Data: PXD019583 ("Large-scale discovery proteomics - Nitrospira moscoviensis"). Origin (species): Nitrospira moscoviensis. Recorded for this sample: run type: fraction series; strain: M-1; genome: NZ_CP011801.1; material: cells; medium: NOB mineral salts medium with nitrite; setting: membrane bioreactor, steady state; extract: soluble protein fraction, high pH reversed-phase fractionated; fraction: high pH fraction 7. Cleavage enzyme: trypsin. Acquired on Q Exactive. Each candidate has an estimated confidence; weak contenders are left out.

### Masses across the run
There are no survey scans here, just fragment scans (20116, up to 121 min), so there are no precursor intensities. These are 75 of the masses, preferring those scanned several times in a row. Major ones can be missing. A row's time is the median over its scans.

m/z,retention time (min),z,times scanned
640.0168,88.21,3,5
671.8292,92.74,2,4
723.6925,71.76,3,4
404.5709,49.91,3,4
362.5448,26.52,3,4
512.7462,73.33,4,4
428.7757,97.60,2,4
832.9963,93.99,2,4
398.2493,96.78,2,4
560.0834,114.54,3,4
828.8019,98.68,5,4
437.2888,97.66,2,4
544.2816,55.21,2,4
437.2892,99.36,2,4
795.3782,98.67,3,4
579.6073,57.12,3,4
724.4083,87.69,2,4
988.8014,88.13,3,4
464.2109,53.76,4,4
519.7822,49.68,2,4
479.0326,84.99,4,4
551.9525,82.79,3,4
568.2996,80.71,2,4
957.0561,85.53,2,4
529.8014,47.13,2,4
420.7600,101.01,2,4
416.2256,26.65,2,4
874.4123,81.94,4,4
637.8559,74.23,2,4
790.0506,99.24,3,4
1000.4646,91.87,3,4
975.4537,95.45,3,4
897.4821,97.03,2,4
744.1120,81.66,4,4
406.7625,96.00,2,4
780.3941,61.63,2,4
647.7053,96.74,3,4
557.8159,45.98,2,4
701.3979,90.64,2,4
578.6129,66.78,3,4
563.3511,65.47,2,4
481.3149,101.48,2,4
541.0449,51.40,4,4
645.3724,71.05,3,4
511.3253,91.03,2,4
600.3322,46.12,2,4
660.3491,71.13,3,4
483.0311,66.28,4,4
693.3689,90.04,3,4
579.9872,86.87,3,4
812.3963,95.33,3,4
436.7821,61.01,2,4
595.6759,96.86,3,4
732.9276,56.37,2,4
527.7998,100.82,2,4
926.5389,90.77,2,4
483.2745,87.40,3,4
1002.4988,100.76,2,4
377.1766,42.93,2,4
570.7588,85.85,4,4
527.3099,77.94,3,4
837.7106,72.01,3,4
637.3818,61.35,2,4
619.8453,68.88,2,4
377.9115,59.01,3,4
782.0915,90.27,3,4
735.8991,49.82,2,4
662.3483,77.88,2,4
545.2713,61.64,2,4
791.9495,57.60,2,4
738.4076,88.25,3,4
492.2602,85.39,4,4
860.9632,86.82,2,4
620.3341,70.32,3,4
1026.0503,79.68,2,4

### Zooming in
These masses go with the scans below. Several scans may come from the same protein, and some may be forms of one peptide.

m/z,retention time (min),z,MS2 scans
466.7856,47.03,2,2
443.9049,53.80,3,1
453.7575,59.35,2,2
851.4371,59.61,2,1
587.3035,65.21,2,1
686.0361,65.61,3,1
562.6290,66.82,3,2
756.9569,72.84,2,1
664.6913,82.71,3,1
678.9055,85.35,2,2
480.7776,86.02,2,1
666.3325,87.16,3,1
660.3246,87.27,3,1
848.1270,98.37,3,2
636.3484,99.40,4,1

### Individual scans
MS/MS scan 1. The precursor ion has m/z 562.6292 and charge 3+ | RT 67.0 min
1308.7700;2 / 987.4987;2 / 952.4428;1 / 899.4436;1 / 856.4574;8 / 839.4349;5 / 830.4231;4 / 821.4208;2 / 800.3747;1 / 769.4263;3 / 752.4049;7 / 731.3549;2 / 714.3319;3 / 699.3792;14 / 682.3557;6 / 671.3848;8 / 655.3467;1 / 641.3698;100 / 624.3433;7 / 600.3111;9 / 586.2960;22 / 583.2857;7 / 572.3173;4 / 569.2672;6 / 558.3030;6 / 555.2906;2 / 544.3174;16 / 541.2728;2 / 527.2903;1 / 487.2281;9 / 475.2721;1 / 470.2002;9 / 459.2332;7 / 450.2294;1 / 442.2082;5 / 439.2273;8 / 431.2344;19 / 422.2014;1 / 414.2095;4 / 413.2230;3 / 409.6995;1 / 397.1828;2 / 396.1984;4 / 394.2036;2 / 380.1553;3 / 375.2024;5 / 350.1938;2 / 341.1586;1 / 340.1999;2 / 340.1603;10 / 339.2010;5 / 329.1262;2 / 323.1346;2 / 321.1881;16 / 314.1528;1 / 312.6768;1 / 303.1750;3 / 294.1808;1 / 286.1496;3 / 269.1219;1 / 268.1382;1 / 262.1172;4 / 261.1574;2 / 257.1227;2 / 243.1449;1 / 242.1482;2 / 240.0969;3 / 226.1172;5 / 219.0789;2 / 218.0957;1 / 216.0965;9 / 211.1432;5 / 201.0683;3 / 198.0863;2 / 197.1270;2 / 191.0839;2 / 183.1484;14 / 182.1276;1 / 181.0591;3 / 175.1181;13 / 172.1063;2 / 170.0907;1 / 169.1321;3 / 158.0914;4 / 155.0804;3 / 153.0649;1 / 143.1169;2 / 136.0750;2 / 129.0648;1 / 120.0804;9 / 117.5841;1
Peptide call: VPGANFLMSQPIQQR
Certainty: near certain
Identified fragments: 120.08 -> imm(F), 129.06 -> int GA, 155.08 -> int PG, 158.09 -> y1-NH3, 169.13 -> a2, 175.12 -> y1, 183.15 -> int PI-CO, 191.08 -> int MS-CO, 197.13 -> b2, 198.09 -> int SQ-H2O, 201.07 -> int MS-H2O, 211.14 -> int PI, 216.10 -> int SQ, 219.08 -> int MS, 226.12 -> int QP, 242.15 -> int IQ, 257.12 -> int QQ, 261.16 -> int FL, 262.12 -> int NF, 286.15 -> y2-NH3, 303.18 -> y2, 312.68 -> y5-NH3++, 321.19 -> y5++, 339.20 -> int QPI, 340.16 -> int PGAN, 375.20 -> int NFL, 413.22 -> y3-H2O, 414.21 -> y3-NH3, 422.20 -> b5-NH3, 431.23 -> y3, 439.23 -> b5, 487.23 -> int PGANF, 527.29 -> y4-NH3, 544.32 -> y4, 558.30 -> a6, 569.27 -> b6-NH3, 586.30 -> b6, 600.31 -> int PGANFL, 624.34 -> y5-NH3, 641.37 -> y5, 671.38 -> a7, 682.36 -> b7-NH3, 699.38 -> b7, 752.40 -> y6-NH3, 769.43 -> y6, 830.42 -> b8, 839.43 -> y7-NH3, 856.46 -> y7, 899.44 -> b9-H2O, 987.50 -> y8

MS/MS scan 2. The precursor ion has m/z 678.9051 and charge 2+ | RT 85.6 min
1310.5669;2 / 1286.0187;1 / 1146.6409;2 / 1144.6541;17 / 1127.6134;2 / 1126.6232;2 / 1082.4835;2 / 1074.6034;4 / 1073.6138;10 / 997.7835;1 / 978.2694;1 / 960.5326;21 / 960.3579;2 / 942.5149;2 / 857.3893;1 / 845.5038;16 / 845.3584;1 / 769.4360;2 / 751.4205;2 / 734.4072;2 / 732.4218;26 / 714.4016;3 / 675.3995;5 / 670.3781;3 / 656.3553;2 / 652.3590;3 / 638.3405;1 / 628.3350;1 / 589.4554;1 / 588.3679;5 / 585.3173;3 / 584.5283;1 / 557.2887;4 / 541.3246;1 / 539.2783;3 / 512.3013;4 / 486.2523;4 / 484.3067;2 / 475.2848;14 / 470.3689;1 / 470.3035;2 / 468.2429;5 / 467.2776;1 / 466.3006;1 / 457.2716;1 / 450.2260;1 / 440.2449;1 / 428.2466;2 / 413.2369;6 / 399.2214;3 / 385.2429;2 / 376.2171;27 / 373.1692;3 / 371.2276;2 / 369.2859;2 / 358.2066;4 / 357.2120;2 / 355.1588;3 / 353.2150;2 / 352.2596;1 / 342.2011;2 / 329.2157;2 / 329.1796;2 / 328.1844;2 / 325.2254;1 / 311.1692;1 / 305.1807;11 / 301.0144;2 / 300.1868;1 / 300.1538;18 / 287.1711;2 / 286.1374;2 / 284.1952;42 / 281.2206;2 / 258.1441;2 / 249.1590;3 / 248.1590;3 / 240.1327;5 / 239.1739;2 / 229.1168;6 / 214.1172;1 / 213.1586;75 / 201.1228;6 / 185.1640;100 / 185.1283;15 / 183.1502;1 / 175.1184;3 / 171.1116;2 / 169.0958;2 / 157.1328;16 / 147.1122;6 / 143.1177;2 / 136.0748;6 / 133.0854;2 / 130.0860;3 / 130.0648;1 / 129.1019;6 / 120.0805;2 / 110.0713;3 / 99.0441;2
Peptide call: VIALDLGSLVAGTK
Certainty: near certain
Identified fragments: 129.10 -> y1-H2O, 130.09 -> y1-NH3, 143.12 -> int LG-CO, 147.11 -> y1, 157.13 -> int IA-CO, 171.11 -> int LG, 185.13 -> int IA, 185.16 -> a2, 201.12 -> int SL, 213.16 -> b2, 229.12 -> int LD, 240.13 -> int LGS-H2O, 248.16 -> y2, 258.14 -> int LGS, 284.20 -> b3, 286.14 -> int DLG, 287.17 -> y3-H2O, 300.15 -> int ALD, 305.18 -> y3, 329.18 -> int VAGT, 342.20 -> int LDL, 357.21 -> int GSLV, 358.21 -> y4-H2O, 371.23 -> int LGSL, 373.17 -> int DLGS, 376.22 -> y4, 399.22 -> int LDLG, 413.24 -> int IALD, 457.27 -> y5-H2O, 475.28 -> y5, 484.31 -> a5, 512.30 -> b5, 588.37 -> y6, 675.40 -> y7, 732.42 -> y8, 769.44 -> b8, 845.50 -> y9, 942.51 -> y10-H2O, 960.53 -> y10, 1073.61 -> y11, 1144.65 -> y12

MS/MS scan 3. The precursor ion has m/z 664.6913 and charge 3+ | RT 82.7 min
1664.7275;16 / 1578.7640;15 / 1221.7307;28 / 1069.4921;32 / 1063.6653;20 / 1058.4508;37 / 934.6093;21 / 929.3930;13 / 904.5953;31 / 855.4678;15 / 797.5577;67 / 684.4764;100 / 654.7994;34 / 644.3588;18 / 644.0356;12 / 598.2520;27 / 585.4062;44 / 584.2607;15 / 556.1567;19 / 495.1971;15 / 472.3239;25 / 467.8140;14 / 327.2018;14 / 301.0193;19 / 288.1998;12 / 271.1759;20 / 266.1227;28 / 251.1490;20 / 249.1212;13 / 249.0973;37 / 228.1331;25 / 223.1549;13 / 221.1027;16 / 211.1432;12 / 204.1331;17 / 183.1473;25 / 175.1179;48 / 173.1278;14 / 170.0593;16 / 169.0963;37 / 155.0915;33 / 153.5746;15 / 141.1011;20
Peptide call: HQNDYLGTEHLVLAILR
Certainty: near certain
Identified fragments: 175.12 -> y1, 223.15 -> int HL-CO, 249.10 -> b2-NH3, 251.15 -> int HL, 266.12 -> b2, 271.18 -> y2-NH3, 288.20 -> y2, 467.81 -> y8++, 472.32 -> y4, 495.20 -> b4, 585.41 -> y5, 598.25 -> b10++, 654.80 -> b11++, 684.48 -> y6, 797.56 -> y7, 855.47 -> y15-NH3++, 929.39 -> b8, 934.61 -> y8, 1058.45 -> b9, 1063.67 -> y9, 1221.73 -> y11

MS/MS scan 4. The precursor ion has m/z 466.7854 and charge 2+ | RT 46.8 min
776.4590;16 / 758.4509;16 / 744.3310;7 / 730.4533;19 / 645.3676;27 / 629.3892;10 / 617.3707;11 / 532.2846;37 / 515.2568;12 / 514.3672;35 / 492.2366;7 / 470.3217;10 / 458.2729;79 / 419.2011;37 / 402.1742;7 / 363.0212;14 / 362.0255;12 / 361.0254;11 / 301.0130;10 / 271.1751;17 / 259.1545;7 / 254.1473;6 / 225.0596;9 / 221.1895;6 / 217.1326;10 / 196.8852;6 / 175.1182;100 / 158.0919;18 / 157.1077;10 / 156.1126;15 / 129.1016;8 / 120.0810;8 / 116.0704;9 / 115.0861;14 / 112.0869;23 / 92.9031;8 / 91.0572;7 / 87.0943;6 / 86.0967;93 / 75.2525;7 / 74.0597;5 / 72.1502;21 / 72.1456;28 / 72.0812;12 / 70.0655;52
Peptide call: RFDLILR
Certainty: near certain
Identified fragments: 86.10 -> imm(L/I), 112.09 -> imm(R-NH3), 120.08 -> imm(F), 157.11 -> y1-H2O, 158.09 -> y1-NH3, 175.12 -> y1, 271.18 -> y2-NH3, 402.17 -> b3-NH3, 419.20 -> b3, 458.27 -> precursor-NH3++, 514.37 -> y4, 515.26 -> b4-NH3, 532.28 -> b4, 617.37 -> a5, 629.39 -> y5, 645.37 -> b5, 730.45 -> a6, 758.45 -> b6, 776.46 -> y6

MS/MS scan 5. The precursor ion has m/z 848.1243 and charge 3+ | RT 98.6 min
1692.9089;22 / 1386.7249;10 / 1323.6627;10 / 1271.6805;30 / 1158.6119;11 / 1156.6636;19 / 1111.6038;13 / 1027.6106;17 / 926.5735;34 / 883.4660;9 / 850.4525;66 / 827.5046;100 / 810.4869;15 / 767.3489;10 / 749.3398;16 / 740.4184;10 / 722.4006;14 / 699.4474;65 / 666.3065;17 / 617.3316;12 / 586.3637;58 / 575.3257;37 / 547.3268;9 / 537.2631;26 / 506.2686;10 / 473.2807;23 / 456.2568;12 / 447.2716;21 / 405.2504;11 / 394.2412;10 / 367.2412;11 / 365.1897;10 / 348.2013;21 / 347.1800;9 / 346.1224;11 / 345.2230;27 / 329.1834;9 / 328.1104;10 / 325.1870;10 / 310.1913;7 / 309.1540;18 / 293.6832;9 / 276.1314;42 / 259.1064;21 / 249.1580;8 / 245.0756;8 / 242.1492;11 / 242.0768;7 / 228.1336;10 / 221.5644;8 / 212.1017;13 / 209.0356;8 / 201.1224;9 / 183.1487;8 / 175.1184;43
Peptide call: FQPIHVQPPNIDETVQIIQGLR
Certainty: near certain
Identified fragments: 175.12 -> y1, 201.12 -> int TV, 212.10 -> int PN, 228.13 -> int VQ, 242.15 -> int QI, 245.08 -> int DE, 259.11 -> b2-NH3, 276.13 -> b2, 293.68 -> y5++, 309.15 -> int PPN, 325.19 -> int VQP, 328.11 -> int DET-H2O, 345.22 -> y3, 346.12 -> int DET, 348.20 -> int PIH, 365.19 -> int HVQ, 447.27 -> int PIHV, 456.26 -> y4-NH3, 473.28 -> y4, 537.26 -> int PPNID, 575.33 -> int PIHVQ, 586.36 -> y5, 666.31 -> int PPNIDE, 699.45 -> y6, 722.40 -> b6, 810.49 -> y7-NH3, 827.50 -> y7, 850.45 -> b7, 926.57 -> y8, 1027.61 -> y9, 1156.66 -> y10, 1158.61 -> b10, 1271.68 -> b11, 1386.72 -> b12, 1692.91 -> y15

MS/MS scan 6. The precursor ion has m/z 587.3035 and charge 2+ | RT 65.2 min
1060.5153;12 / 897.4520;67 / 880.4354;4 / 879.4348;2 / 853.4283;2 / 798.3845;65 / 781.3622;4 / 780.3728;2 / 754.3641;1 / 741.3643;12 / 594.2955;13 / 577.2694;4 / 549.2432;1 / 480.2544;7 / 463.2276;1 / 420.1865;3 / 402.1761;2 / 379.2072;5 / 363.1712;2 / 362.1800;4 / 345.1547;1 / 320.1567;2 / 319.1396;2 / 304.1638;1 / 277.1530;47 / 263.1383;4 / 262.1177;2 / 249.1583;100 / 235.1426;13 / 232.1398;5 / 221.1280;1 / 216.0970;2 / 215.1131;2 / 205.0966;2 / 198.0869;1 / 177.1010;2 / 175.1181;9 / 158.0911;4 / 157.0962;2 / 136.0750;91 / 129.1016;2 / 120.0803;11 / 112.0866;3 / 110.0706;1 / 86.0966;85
Peptide call: IYVGFNTFGR
Certainty: near certain
Identified fragments: 86.10 -> imm(L/I), 112.09 -> imm(R-NH3), 120.08 -> imm(F), 129.10 -> int VG-CO, 136.08 -> imm(Y), 157.10 -> int VG, 158.09 -> y1-NH3, 175.12 -> y1, 177.10 -> int GF-CO, 198.09 -> int NT-H2O, 205.10 -> int GF, 215.11 -> y2-NH3, 216.10 -> int NT, 232.14 -> y2, 235.14 -> int YV-CO, 249.16 -> a2, 262.12 -> int FN, 263.14 -> int YV, 277.15 -> b2, 304.16 -> int VGF, 319.14 -> int GFN, 320.16 -> int YVG, 362.18 -> y3-NH3, 379.21 -> y3, 420.19 -> int GFNT, 463.23 -> y4-NH3, 480.25 -> y4, 577.27 -> y5-NH3, 594.30 -> y5, 741.36 -> y6, 780.37 -> y7-H2O, 781.36 -> y7-NH3, 798.38 -> y7, 879.43 -> y8-H2O, 897.45 -> y8, 1060.52 -> y9

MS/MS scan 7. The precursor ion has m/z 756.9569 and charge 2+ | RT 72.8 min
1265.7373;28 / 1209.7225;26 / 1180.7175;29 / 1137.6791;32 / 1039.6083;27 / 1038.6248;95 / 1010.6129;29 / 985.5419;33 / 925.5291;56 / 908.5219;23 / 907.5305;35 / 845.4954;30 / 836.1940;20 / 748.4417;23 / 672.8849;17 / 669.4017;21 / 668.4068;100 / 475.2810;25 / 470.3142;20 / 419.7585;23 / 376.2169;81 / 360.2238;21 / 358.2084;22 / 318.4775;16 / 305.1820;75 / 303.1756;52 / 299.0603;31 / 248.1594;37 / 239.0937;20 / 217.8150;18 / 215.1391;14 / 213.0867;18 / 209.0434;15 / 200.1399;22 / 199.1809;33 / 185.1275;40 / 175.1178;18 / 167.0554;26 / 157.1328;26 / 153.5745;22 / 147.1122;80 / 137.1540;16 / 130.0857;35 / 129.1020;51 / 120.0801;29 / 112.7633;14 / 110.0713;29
Compared with scan 2, this peptide measures about 156.10 Da heavier. Shared peaks include that scan's y1, y2, y3, y4, y5 and y9. Moved by the same mass: that scan's b5 to 668.41 (b6 here), b8 to 925.53 (b9 here).
Peptide call: RVIALDLGSLVAGTK
Certainty: near certain
Identified fragments: 129.10 -> y1-H2O, 130.09 -> y1-NH3, 147.11 -> y1, 157.13 -> int IA-CO, 185.13 -> int IA, 248.16 -> y2, 305.18 -> y3, 358.21 -> y4-H2O, 376.22 -> y4, 419.76 -> b8++, 475.28 -> y5, 668.41 -> b6, 748.44 -> precursor-NH3++, 845.50 -> y9, 907.53 -> b9-H2O, 908.52 -> b9-NH3, 925.53 -> b9, 1038.62 -> b10, 1137.68 -> b11, 1265.74 -> b13

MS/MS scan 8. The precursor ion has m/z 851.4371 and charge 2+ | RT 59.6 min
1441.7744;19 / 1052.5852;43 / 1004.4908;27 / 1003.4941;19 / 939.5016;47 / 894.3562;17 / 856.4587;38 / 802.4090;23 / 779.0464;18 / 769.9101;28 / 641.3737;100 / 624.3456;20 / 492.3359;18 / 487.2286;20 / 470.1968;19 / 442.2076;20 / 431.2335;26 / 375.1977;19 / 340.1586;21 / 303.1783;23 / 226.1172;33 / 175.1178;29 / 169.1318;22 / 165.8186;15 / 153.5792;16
Relative to scan 1, the neutral mass is about 15.99 Da heavier. Shared peaks include scan 1's y1, y2, y3, y5 and y7. Shifted by that mass: that scan's y8 to 1003.49.
Peptide call: VPGANFLM(ox)SQPIQQR
Certainty: very likely
Identified fragments: 169.13 -> a2, 175.12 -> y1, 226.12 -> int QP, 303.18 -> y2, 340.16 -> int PGAN, 375.20 -> int NFL, 431.23 -> y3, 487.23 -> int PGANF, 624.35 -> y5-NH3, 641.37 -> y5, 856.46 -> y7, 939.50 -> y8-CH4SO, 1003.49 -> y8, 1052.59 -> y9-CH4SO

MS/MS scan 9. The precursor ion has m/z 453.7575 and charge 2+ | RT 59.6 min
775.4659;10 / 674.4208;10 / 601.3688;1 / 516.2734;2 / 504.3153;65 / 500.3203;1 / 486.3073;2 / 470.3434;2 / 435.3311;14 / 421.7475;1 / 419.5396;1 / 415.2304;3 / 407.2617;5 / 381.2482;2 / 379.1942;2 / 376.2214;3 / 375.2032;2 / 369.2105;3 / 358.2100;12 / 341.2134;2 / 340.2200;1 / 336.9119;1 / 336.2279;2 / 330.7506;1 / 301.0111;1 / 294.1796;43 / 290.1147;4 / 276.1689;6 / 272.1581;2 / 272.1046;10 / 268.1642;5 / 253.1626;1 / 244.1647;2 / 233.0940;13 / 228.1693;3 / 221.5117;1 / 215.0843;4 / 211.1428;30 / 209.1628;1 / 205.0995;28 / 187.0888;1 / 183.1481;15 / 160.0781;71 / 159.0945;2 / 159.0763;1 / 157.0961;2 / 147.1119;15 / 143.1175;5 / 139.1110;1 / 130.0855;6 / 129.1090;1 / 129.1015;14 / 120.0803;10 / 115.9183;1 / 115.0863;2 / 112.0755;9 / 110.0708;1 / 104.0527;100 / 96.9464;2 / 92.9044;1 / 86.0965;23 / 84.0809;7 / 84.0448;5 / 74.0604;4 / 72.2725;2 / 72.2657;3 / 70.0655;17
Peptide call: MTGIPLFK
Certainty: near certain
Identified fragments: 70.07 -> imm(P), 74.06 -> imm(T), 84.08 -> imm(K-NH3), 86.10 -> imm(L/I), 104.05 -> imm(M), 120.08 -> imm(F), 129.10 -> y1-H2O, 130.09 -> y1-NH3, 147.11 -> y1, 159.08 -> int TG, 183.15 -> int IP-CO, 205.10 -> a2, 211.14 -> int IP, 215.08 -> b2-H2O, 233.09 -> b2, 268.16 -> int GIP, 272.10 -> b3-H2O, 272.16 -> int TGI, 276.17 -> y2-H2O, 290.11 -> b3, 294.18 -> y2, 358.21 -> int PLF, 369.21 -> int TGIP, 381.25 -> int GIPL, 407.26 -> y3, 486.31 -> y4-H2O, 504.32 -> y4, 674.42 -> y6, 775.47 -> y7

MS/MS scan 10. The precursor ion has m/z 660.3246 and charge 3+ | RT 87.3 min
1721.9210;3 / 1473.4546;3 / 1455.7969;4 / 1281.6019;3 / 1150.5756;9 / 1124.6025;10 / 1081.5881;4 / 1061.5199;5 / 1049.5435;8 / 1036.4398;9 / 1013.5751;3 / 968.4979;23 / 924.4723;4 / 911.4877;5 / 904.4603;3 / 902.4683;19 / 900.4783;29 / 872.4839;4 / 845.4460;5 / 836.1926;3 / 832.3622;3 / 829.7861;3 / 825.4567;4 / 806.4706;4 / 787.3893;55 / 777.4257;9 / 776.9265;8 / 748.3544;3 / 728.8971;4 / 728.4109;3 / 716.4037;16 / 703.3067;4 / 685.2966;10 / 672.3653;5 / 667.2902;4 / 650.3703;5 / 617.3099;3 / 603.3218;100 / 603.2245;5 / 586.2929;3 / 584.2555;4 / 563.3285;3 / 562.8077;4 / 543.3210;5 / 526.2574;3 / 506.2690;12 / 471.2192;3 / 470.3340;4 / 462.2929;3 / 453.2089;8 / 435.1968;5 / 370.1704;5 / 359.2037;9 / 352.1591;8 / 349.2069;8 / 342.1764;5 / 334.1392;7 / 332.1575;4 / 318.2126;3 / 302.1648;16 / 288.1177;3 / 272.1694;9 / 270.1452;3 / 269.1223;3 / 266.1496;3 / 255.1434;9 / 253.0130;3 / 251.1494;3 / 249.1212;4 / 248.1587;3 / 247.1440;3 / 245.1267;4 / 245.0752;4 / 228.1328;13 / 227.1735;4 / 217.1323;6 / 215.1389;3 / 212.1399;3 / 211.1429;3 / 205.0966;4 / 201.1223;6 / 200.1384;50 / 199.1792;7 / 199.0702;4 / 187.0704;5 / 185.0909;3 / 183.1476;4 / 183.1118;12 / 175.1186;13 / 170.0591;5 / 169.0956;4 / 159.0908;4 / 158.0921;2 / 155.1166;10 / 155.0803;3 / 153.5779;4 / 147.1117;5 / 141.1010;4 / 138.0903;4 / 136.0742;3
Peptide call: NLPGGGTTMTFGEIPFSPR
Certainty: near certain
Identified fragments: 158.09 -> y1-NH3, 175.12 -> y1, 200.14 -> a2, 228.13 -> b2, 245.13 -> y4-NH3++, 255.14 -> y2-NH3, 269.12 -> int PGGG, 272.17 -> y2, 302.16 -> y5++, 332.16 -> int PFS, 334.14 -> int TTM, 342.18 -> y3-NH3, 359.20 -> y3, 370.17 -> int PGGGT, 471.22 -> int PGGGTT, 506.27 -> y4, 586.29 -> y5-NH3, 603.32 -> y5, 716.40 -> y6, 845.45 -> y7, 902.47 -> y8, 1049.54 -> y9, 1150.58 -> y10
Likely also present: RISSVEDLIGGGFSTLTTK (3+), giving 147.11 -> y1, 248.16 -> y2, 349.21 -> y3, 462.29 -> y4, 543.32 -> b5, 650.37 -> y6, 672.37 -> b6, 787.39 -> b7, 900.48 -> b8, 968.50 -> y10, 1081.59 -> y11

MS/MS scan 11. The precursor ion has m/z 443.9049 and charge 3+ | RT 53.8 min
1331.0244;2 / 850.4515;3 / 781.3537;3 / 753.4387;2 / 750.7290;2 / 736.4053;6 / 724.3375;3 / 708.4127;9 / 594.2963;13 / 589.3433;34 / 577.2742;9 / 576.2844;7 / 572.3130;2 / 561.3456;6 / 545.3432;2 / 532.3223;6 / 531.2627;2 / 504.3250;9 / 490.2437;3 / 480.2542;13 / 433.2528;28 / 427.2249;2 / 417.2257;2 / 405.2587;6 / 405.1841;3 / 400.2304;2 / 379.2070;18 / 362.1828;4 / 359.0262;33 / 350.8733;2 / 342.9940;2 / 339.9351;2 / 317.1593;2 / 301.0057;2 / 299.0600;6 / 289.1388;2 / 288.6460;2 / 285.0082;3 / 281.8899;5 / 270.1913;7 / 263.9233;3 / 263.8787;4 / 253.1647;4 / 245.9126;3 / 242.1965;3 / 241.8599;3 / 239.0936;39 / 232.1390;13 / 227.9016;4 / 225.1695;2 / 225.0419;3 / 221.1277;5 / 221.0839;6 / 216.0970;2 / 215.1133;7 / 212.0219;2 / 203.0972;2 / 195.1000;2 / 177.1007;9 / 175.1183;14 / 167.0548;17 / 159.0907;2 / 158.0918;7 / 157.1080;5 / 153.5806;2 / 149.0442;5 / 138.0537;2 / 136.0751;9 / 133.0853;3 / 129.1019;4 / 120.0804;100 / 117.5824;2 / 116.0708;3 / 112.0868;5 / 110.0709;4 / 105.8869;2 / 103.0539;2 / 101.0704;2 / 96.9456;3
Relative to scan 6, the neutral mass is about 156.10 Da heavier. Shared peaks include scan 6's y1, y2, y3, y4 and y5. Shifted by that mass: scan 6's b2 to 433.25 (b3 here).
Peptide call: RIYVGFNTFGR
Certainty: near certain
Identified fragments: 112.09 -> imm(R-NH3), 120.08 -> imm(F), 136.08 -> imm(Y), 157.11 -> y1-H2O, 158.09 -> y1-NH3, 175.12 -> y1, 215.11 -> y2-NH3, 216.10 -> int NT, 232.14 -> y2, 242.20 -> a2, 253.16 -> b2-NH3, 270.19 -> b2, 288.65 -> y5-H2O++, 289.14 -> y5-NH3++, 362.18 -> y3-NH3, 379.21 -> y3, 405.26 -> a3, 433.25 -> b3, 480.25 -> y4, 504.33 -> a4, 532.32 -> b4, 561.35 -> a5, 572.31 -> b5-NH3, 576.28 -> y5-H2O, 577.27 -> y5-NH3, 589.34 -> b5, 594.30 -> y5, 708.41 -> a6, 724.34 -> y6-NH3, 736.41 -> b6, 781.35 -> y7-NH3, 850.45 -> b7

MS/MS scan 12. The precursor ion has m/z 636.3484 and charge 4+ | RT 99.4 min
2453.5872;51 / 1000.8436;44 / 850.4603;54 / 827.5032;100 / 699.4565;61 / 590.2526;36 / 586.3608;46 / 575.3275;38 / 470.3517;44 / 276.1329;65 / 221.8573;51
Same neutral mass as scan 5, in a different charge state. The peaks in common include that scan's b2, b7, y5, y6 and y7.
Peptide call: FQPIHVQPPNIDETVQIIQGLR
Certainty: toss-up
Identified fragments: 276.13 -> b2, 575.33 -> int PIHVQ, 586.36 -> y5, 699.46 -> y6, 827.50 -> y7, 850.46 -> b7

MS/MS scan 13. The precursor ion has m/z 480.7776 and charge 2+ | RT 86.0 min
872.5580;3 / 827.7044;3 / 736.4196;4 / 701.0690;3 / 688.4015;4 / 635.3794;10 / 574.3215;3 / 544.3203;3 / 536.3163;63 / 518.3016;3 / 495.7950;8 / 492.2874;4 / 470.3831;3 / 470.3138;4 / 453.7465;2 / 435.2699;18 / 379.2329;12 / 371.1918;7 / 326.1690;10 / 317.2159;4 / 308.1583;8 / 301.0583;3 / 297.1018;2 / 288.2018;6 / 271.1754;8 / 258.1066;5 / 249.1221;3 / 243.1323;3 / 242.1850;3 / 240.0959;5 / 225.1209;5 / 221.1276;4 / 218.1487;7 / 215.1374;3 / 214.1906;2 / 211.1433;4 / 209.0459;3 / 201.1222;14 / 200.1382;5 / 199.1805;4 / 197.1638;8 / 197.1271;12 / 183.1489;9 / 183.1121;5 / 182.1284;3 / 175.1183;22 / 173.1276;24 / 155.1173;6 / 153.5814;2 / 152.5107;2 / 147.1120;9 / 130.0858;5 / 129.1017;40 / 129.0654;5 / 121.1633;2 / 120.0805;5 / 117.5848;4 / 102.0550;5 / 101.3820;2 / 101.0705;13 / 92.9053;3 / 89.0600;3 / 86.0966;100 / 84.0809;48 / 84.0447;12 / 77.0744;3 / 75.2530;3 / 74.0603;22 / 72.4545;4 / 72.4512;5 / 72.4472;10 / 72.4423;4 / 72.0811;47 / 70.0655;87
Peptide call: (pyro)-QLTVTFLR
Certainty: near certain
Identified fragments: 72.08 -> imm(V), 74.06 -> imm(T), 84.04 -> a1, 86.10 -> imm(L/I), 101.07 -> imm(Q), 120.08 -> imm(F), 173.13 -> int TV-CO, 175.12 -> y1, 183.11 -> int TV-H2O, 197.13 -> a2, 201.12 -> int TV, 215.14 -> int LT, 221.13 -> int TF-CO, 225.12 -> b2, 249.12 -> int TF, 271.18 -> y2-NH3, 288.20 -> y2, 308.16 -> b3-H2O, 326.17 -> b3, 435.27 -> y3, 518.30 -> y4-H2O, 536.32 -> y4, 635.38 -> y5

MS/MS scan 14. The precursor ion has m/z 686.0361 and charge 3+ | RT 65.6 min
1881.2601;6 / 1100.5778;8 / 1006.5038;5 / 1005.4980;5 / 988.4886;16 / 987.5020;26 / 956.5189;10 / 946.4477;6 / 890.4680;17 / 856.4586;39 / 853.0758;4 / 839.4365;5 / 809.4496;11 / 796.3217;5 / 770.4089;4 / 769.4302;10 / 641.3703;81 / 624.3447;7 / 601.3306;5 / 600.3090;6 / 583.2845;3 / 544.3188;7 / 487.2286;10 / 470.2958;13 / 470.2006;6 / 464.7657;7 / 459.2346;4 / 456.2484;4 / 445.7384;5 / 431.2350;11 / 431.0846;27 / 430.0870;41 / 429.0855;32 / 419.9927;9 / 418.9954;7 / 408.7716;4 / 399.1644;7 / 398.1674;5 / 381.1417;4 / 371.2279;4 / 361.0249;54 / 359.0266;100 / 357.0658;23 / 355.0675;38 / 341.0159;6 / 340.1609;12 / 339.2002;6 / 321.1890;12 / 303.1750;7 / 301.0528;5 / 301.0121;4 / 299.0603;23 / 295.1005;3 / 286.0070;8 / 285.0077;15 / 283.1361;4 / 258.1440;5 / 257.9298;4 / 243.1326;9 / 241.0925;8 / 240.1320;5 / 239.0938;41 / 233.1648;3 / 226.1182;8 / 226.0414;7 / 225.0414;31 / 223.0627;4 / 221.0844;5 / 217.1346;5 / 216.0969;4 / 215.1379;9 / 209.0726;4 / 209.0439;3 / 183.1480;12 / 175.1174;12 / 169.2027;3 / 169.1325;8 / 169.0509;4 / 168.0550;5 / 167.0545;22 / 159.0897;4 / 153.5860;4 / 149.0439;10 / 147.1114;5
Compared with scan 1, this peptide measures about 370.22 Da heavier. Recurring here: that scan's y2, y3, y4, y5, y5++, y6, y7 and y8. Moved by the same mass: scan 1's b5 to 809.45 (b8 here), b6 to 956.52 (b9 here).
Peptide call: IEKVPGANFLMSQPIQQR
Certainty: near certain
Identified fragments: 175.12 -> y1, 215.14 -> a2, 226.12 -> int PGA, 243.13 -> b2, 303.18 -> y2, 321.19 -> y5++, 339.20 -> b7-H2O++, 340.16 -> int PGAN, 371.23 -> b3, 431.24 -> y3, 470.30 -> b4, 487.23 -> int PGANF, 544.32 -> y4, 600.31 -> int PGANFL, 624.34 -> y5-NH3, 641.37 -> y5, 769.43 -> y6, 809.45 -> b8, 839.44 -> y7-NH3, 856.46 -> y7, 956.52 -> b9, 987.50 -> y8, 1100.58 -> y9

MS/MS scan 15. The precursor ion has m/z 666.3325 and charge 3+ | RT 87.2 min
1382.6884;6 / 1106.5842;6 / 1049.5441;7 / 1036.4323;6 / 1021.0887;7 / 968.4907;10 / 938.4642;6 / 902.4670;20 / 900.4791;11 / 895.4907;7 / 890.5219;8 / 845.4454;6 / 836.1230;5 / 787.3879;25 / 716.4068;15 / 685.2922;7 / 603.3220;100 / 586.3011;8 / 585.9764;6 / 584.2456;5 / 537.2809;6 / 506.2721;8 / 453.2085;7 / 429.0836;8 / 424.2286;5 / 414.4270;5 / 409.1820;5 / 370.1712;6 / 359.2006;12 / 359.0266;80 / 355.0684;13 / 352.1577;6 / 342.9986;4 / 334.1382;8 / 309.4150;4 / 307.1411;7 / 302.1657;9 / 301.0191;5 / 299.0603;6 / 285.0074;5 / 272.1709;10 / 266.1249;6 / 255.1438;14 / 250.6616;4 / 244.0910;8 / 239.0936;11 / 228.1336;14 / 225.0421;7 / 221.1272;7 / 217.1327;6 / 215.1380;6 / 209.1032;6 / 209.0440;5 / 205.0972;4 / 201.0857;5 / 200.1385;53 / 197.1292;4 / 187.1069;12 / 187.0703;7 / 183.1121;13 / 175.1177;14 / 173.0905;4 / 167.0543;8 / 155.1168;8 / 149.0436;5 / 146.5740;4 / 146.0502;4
Peptide call: NLPGGGTTM(ox)TFGEIPFSPR via the M+2 peak
Certainty: very likely
Other candidates: NLP(ox)GGGTTMTFGEIPFSPR via the M+2 peak (long shot)
These differ only in where the modification sits.
Identified fragments under the best match: 175.12 -> y1, 200.14 -> a2, 228.13 -> b2, 255.14 -> y2-NH3, 272.17 -> y2, 302.17 -> y5++, 334.14 -> int FGE, 359.20 -> y3, 370.17 -> int PGGGT, 506.27 -> y4, 586.30 -> y5-NH3, 603.32 -> y5, 716.41 -> y6, 845.45 -> y7, 902.47 -> y8, 1049.54 -> y9

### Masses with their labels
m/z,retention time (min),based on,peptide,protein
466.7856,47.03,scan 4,RFDLILR,czcA
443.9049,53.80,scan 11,RIYVGFNTFGR,czcA
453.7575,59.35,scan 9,MTGIPLFK,clpC
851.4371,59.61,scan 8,VPGANFLM(ox)SQPIQQR,czcA
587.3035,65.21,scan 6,IYVGFNTFGR,czcA
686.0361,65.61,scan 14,IEKVPGANFLMSQPIQQR,czcA
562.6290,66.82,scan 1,VPGANFLMSQPIQQR,czcA
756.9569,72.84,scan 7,RVIALDLGSLVAGTK,clpC
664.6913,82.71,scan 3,HQNDYLGTEHLVLAILR,clpC
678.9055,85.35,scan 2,VIALDLGSLVAGTK,clpC
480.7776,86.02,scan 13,(pyro)-QLTVTFLR,clpC
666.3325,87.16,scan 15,NLPGGGTTM(ox)TFGEIPFSPR via the M+2 peak (site uncertain),clpC
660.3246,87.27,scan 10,NLPGGGTTMTFGEIPFSPR,clpC
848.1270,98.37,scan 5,FQPIHVQPPNIDETVQIIQGLR,clpC
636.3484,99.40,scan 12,FQPIHVQPPNIDETVQIIQGLR (uncertain),"clpC, if the peptide is right"

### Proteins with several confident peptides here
- Scans 1, 4, 6, 8, 11 and 14: 5 peptides of Cation efflux system protein CzcA (czcA, A0A0K2GDU9). These scans cover residues 652-669, 765-771 and 821-831 of its 1055 residues.
- Scans 2, 3, 5, 7, 9, 10, 13 and 15: 7 peptides of Negative regulator of genetic competence ClpC/MecB (clpC, A0A0K2GD33). These scans cover residues 23-39, 66-84, 137-144, 235-249, 331-352 and 480-487 of its 808 residues. Scan 12 may belong here too.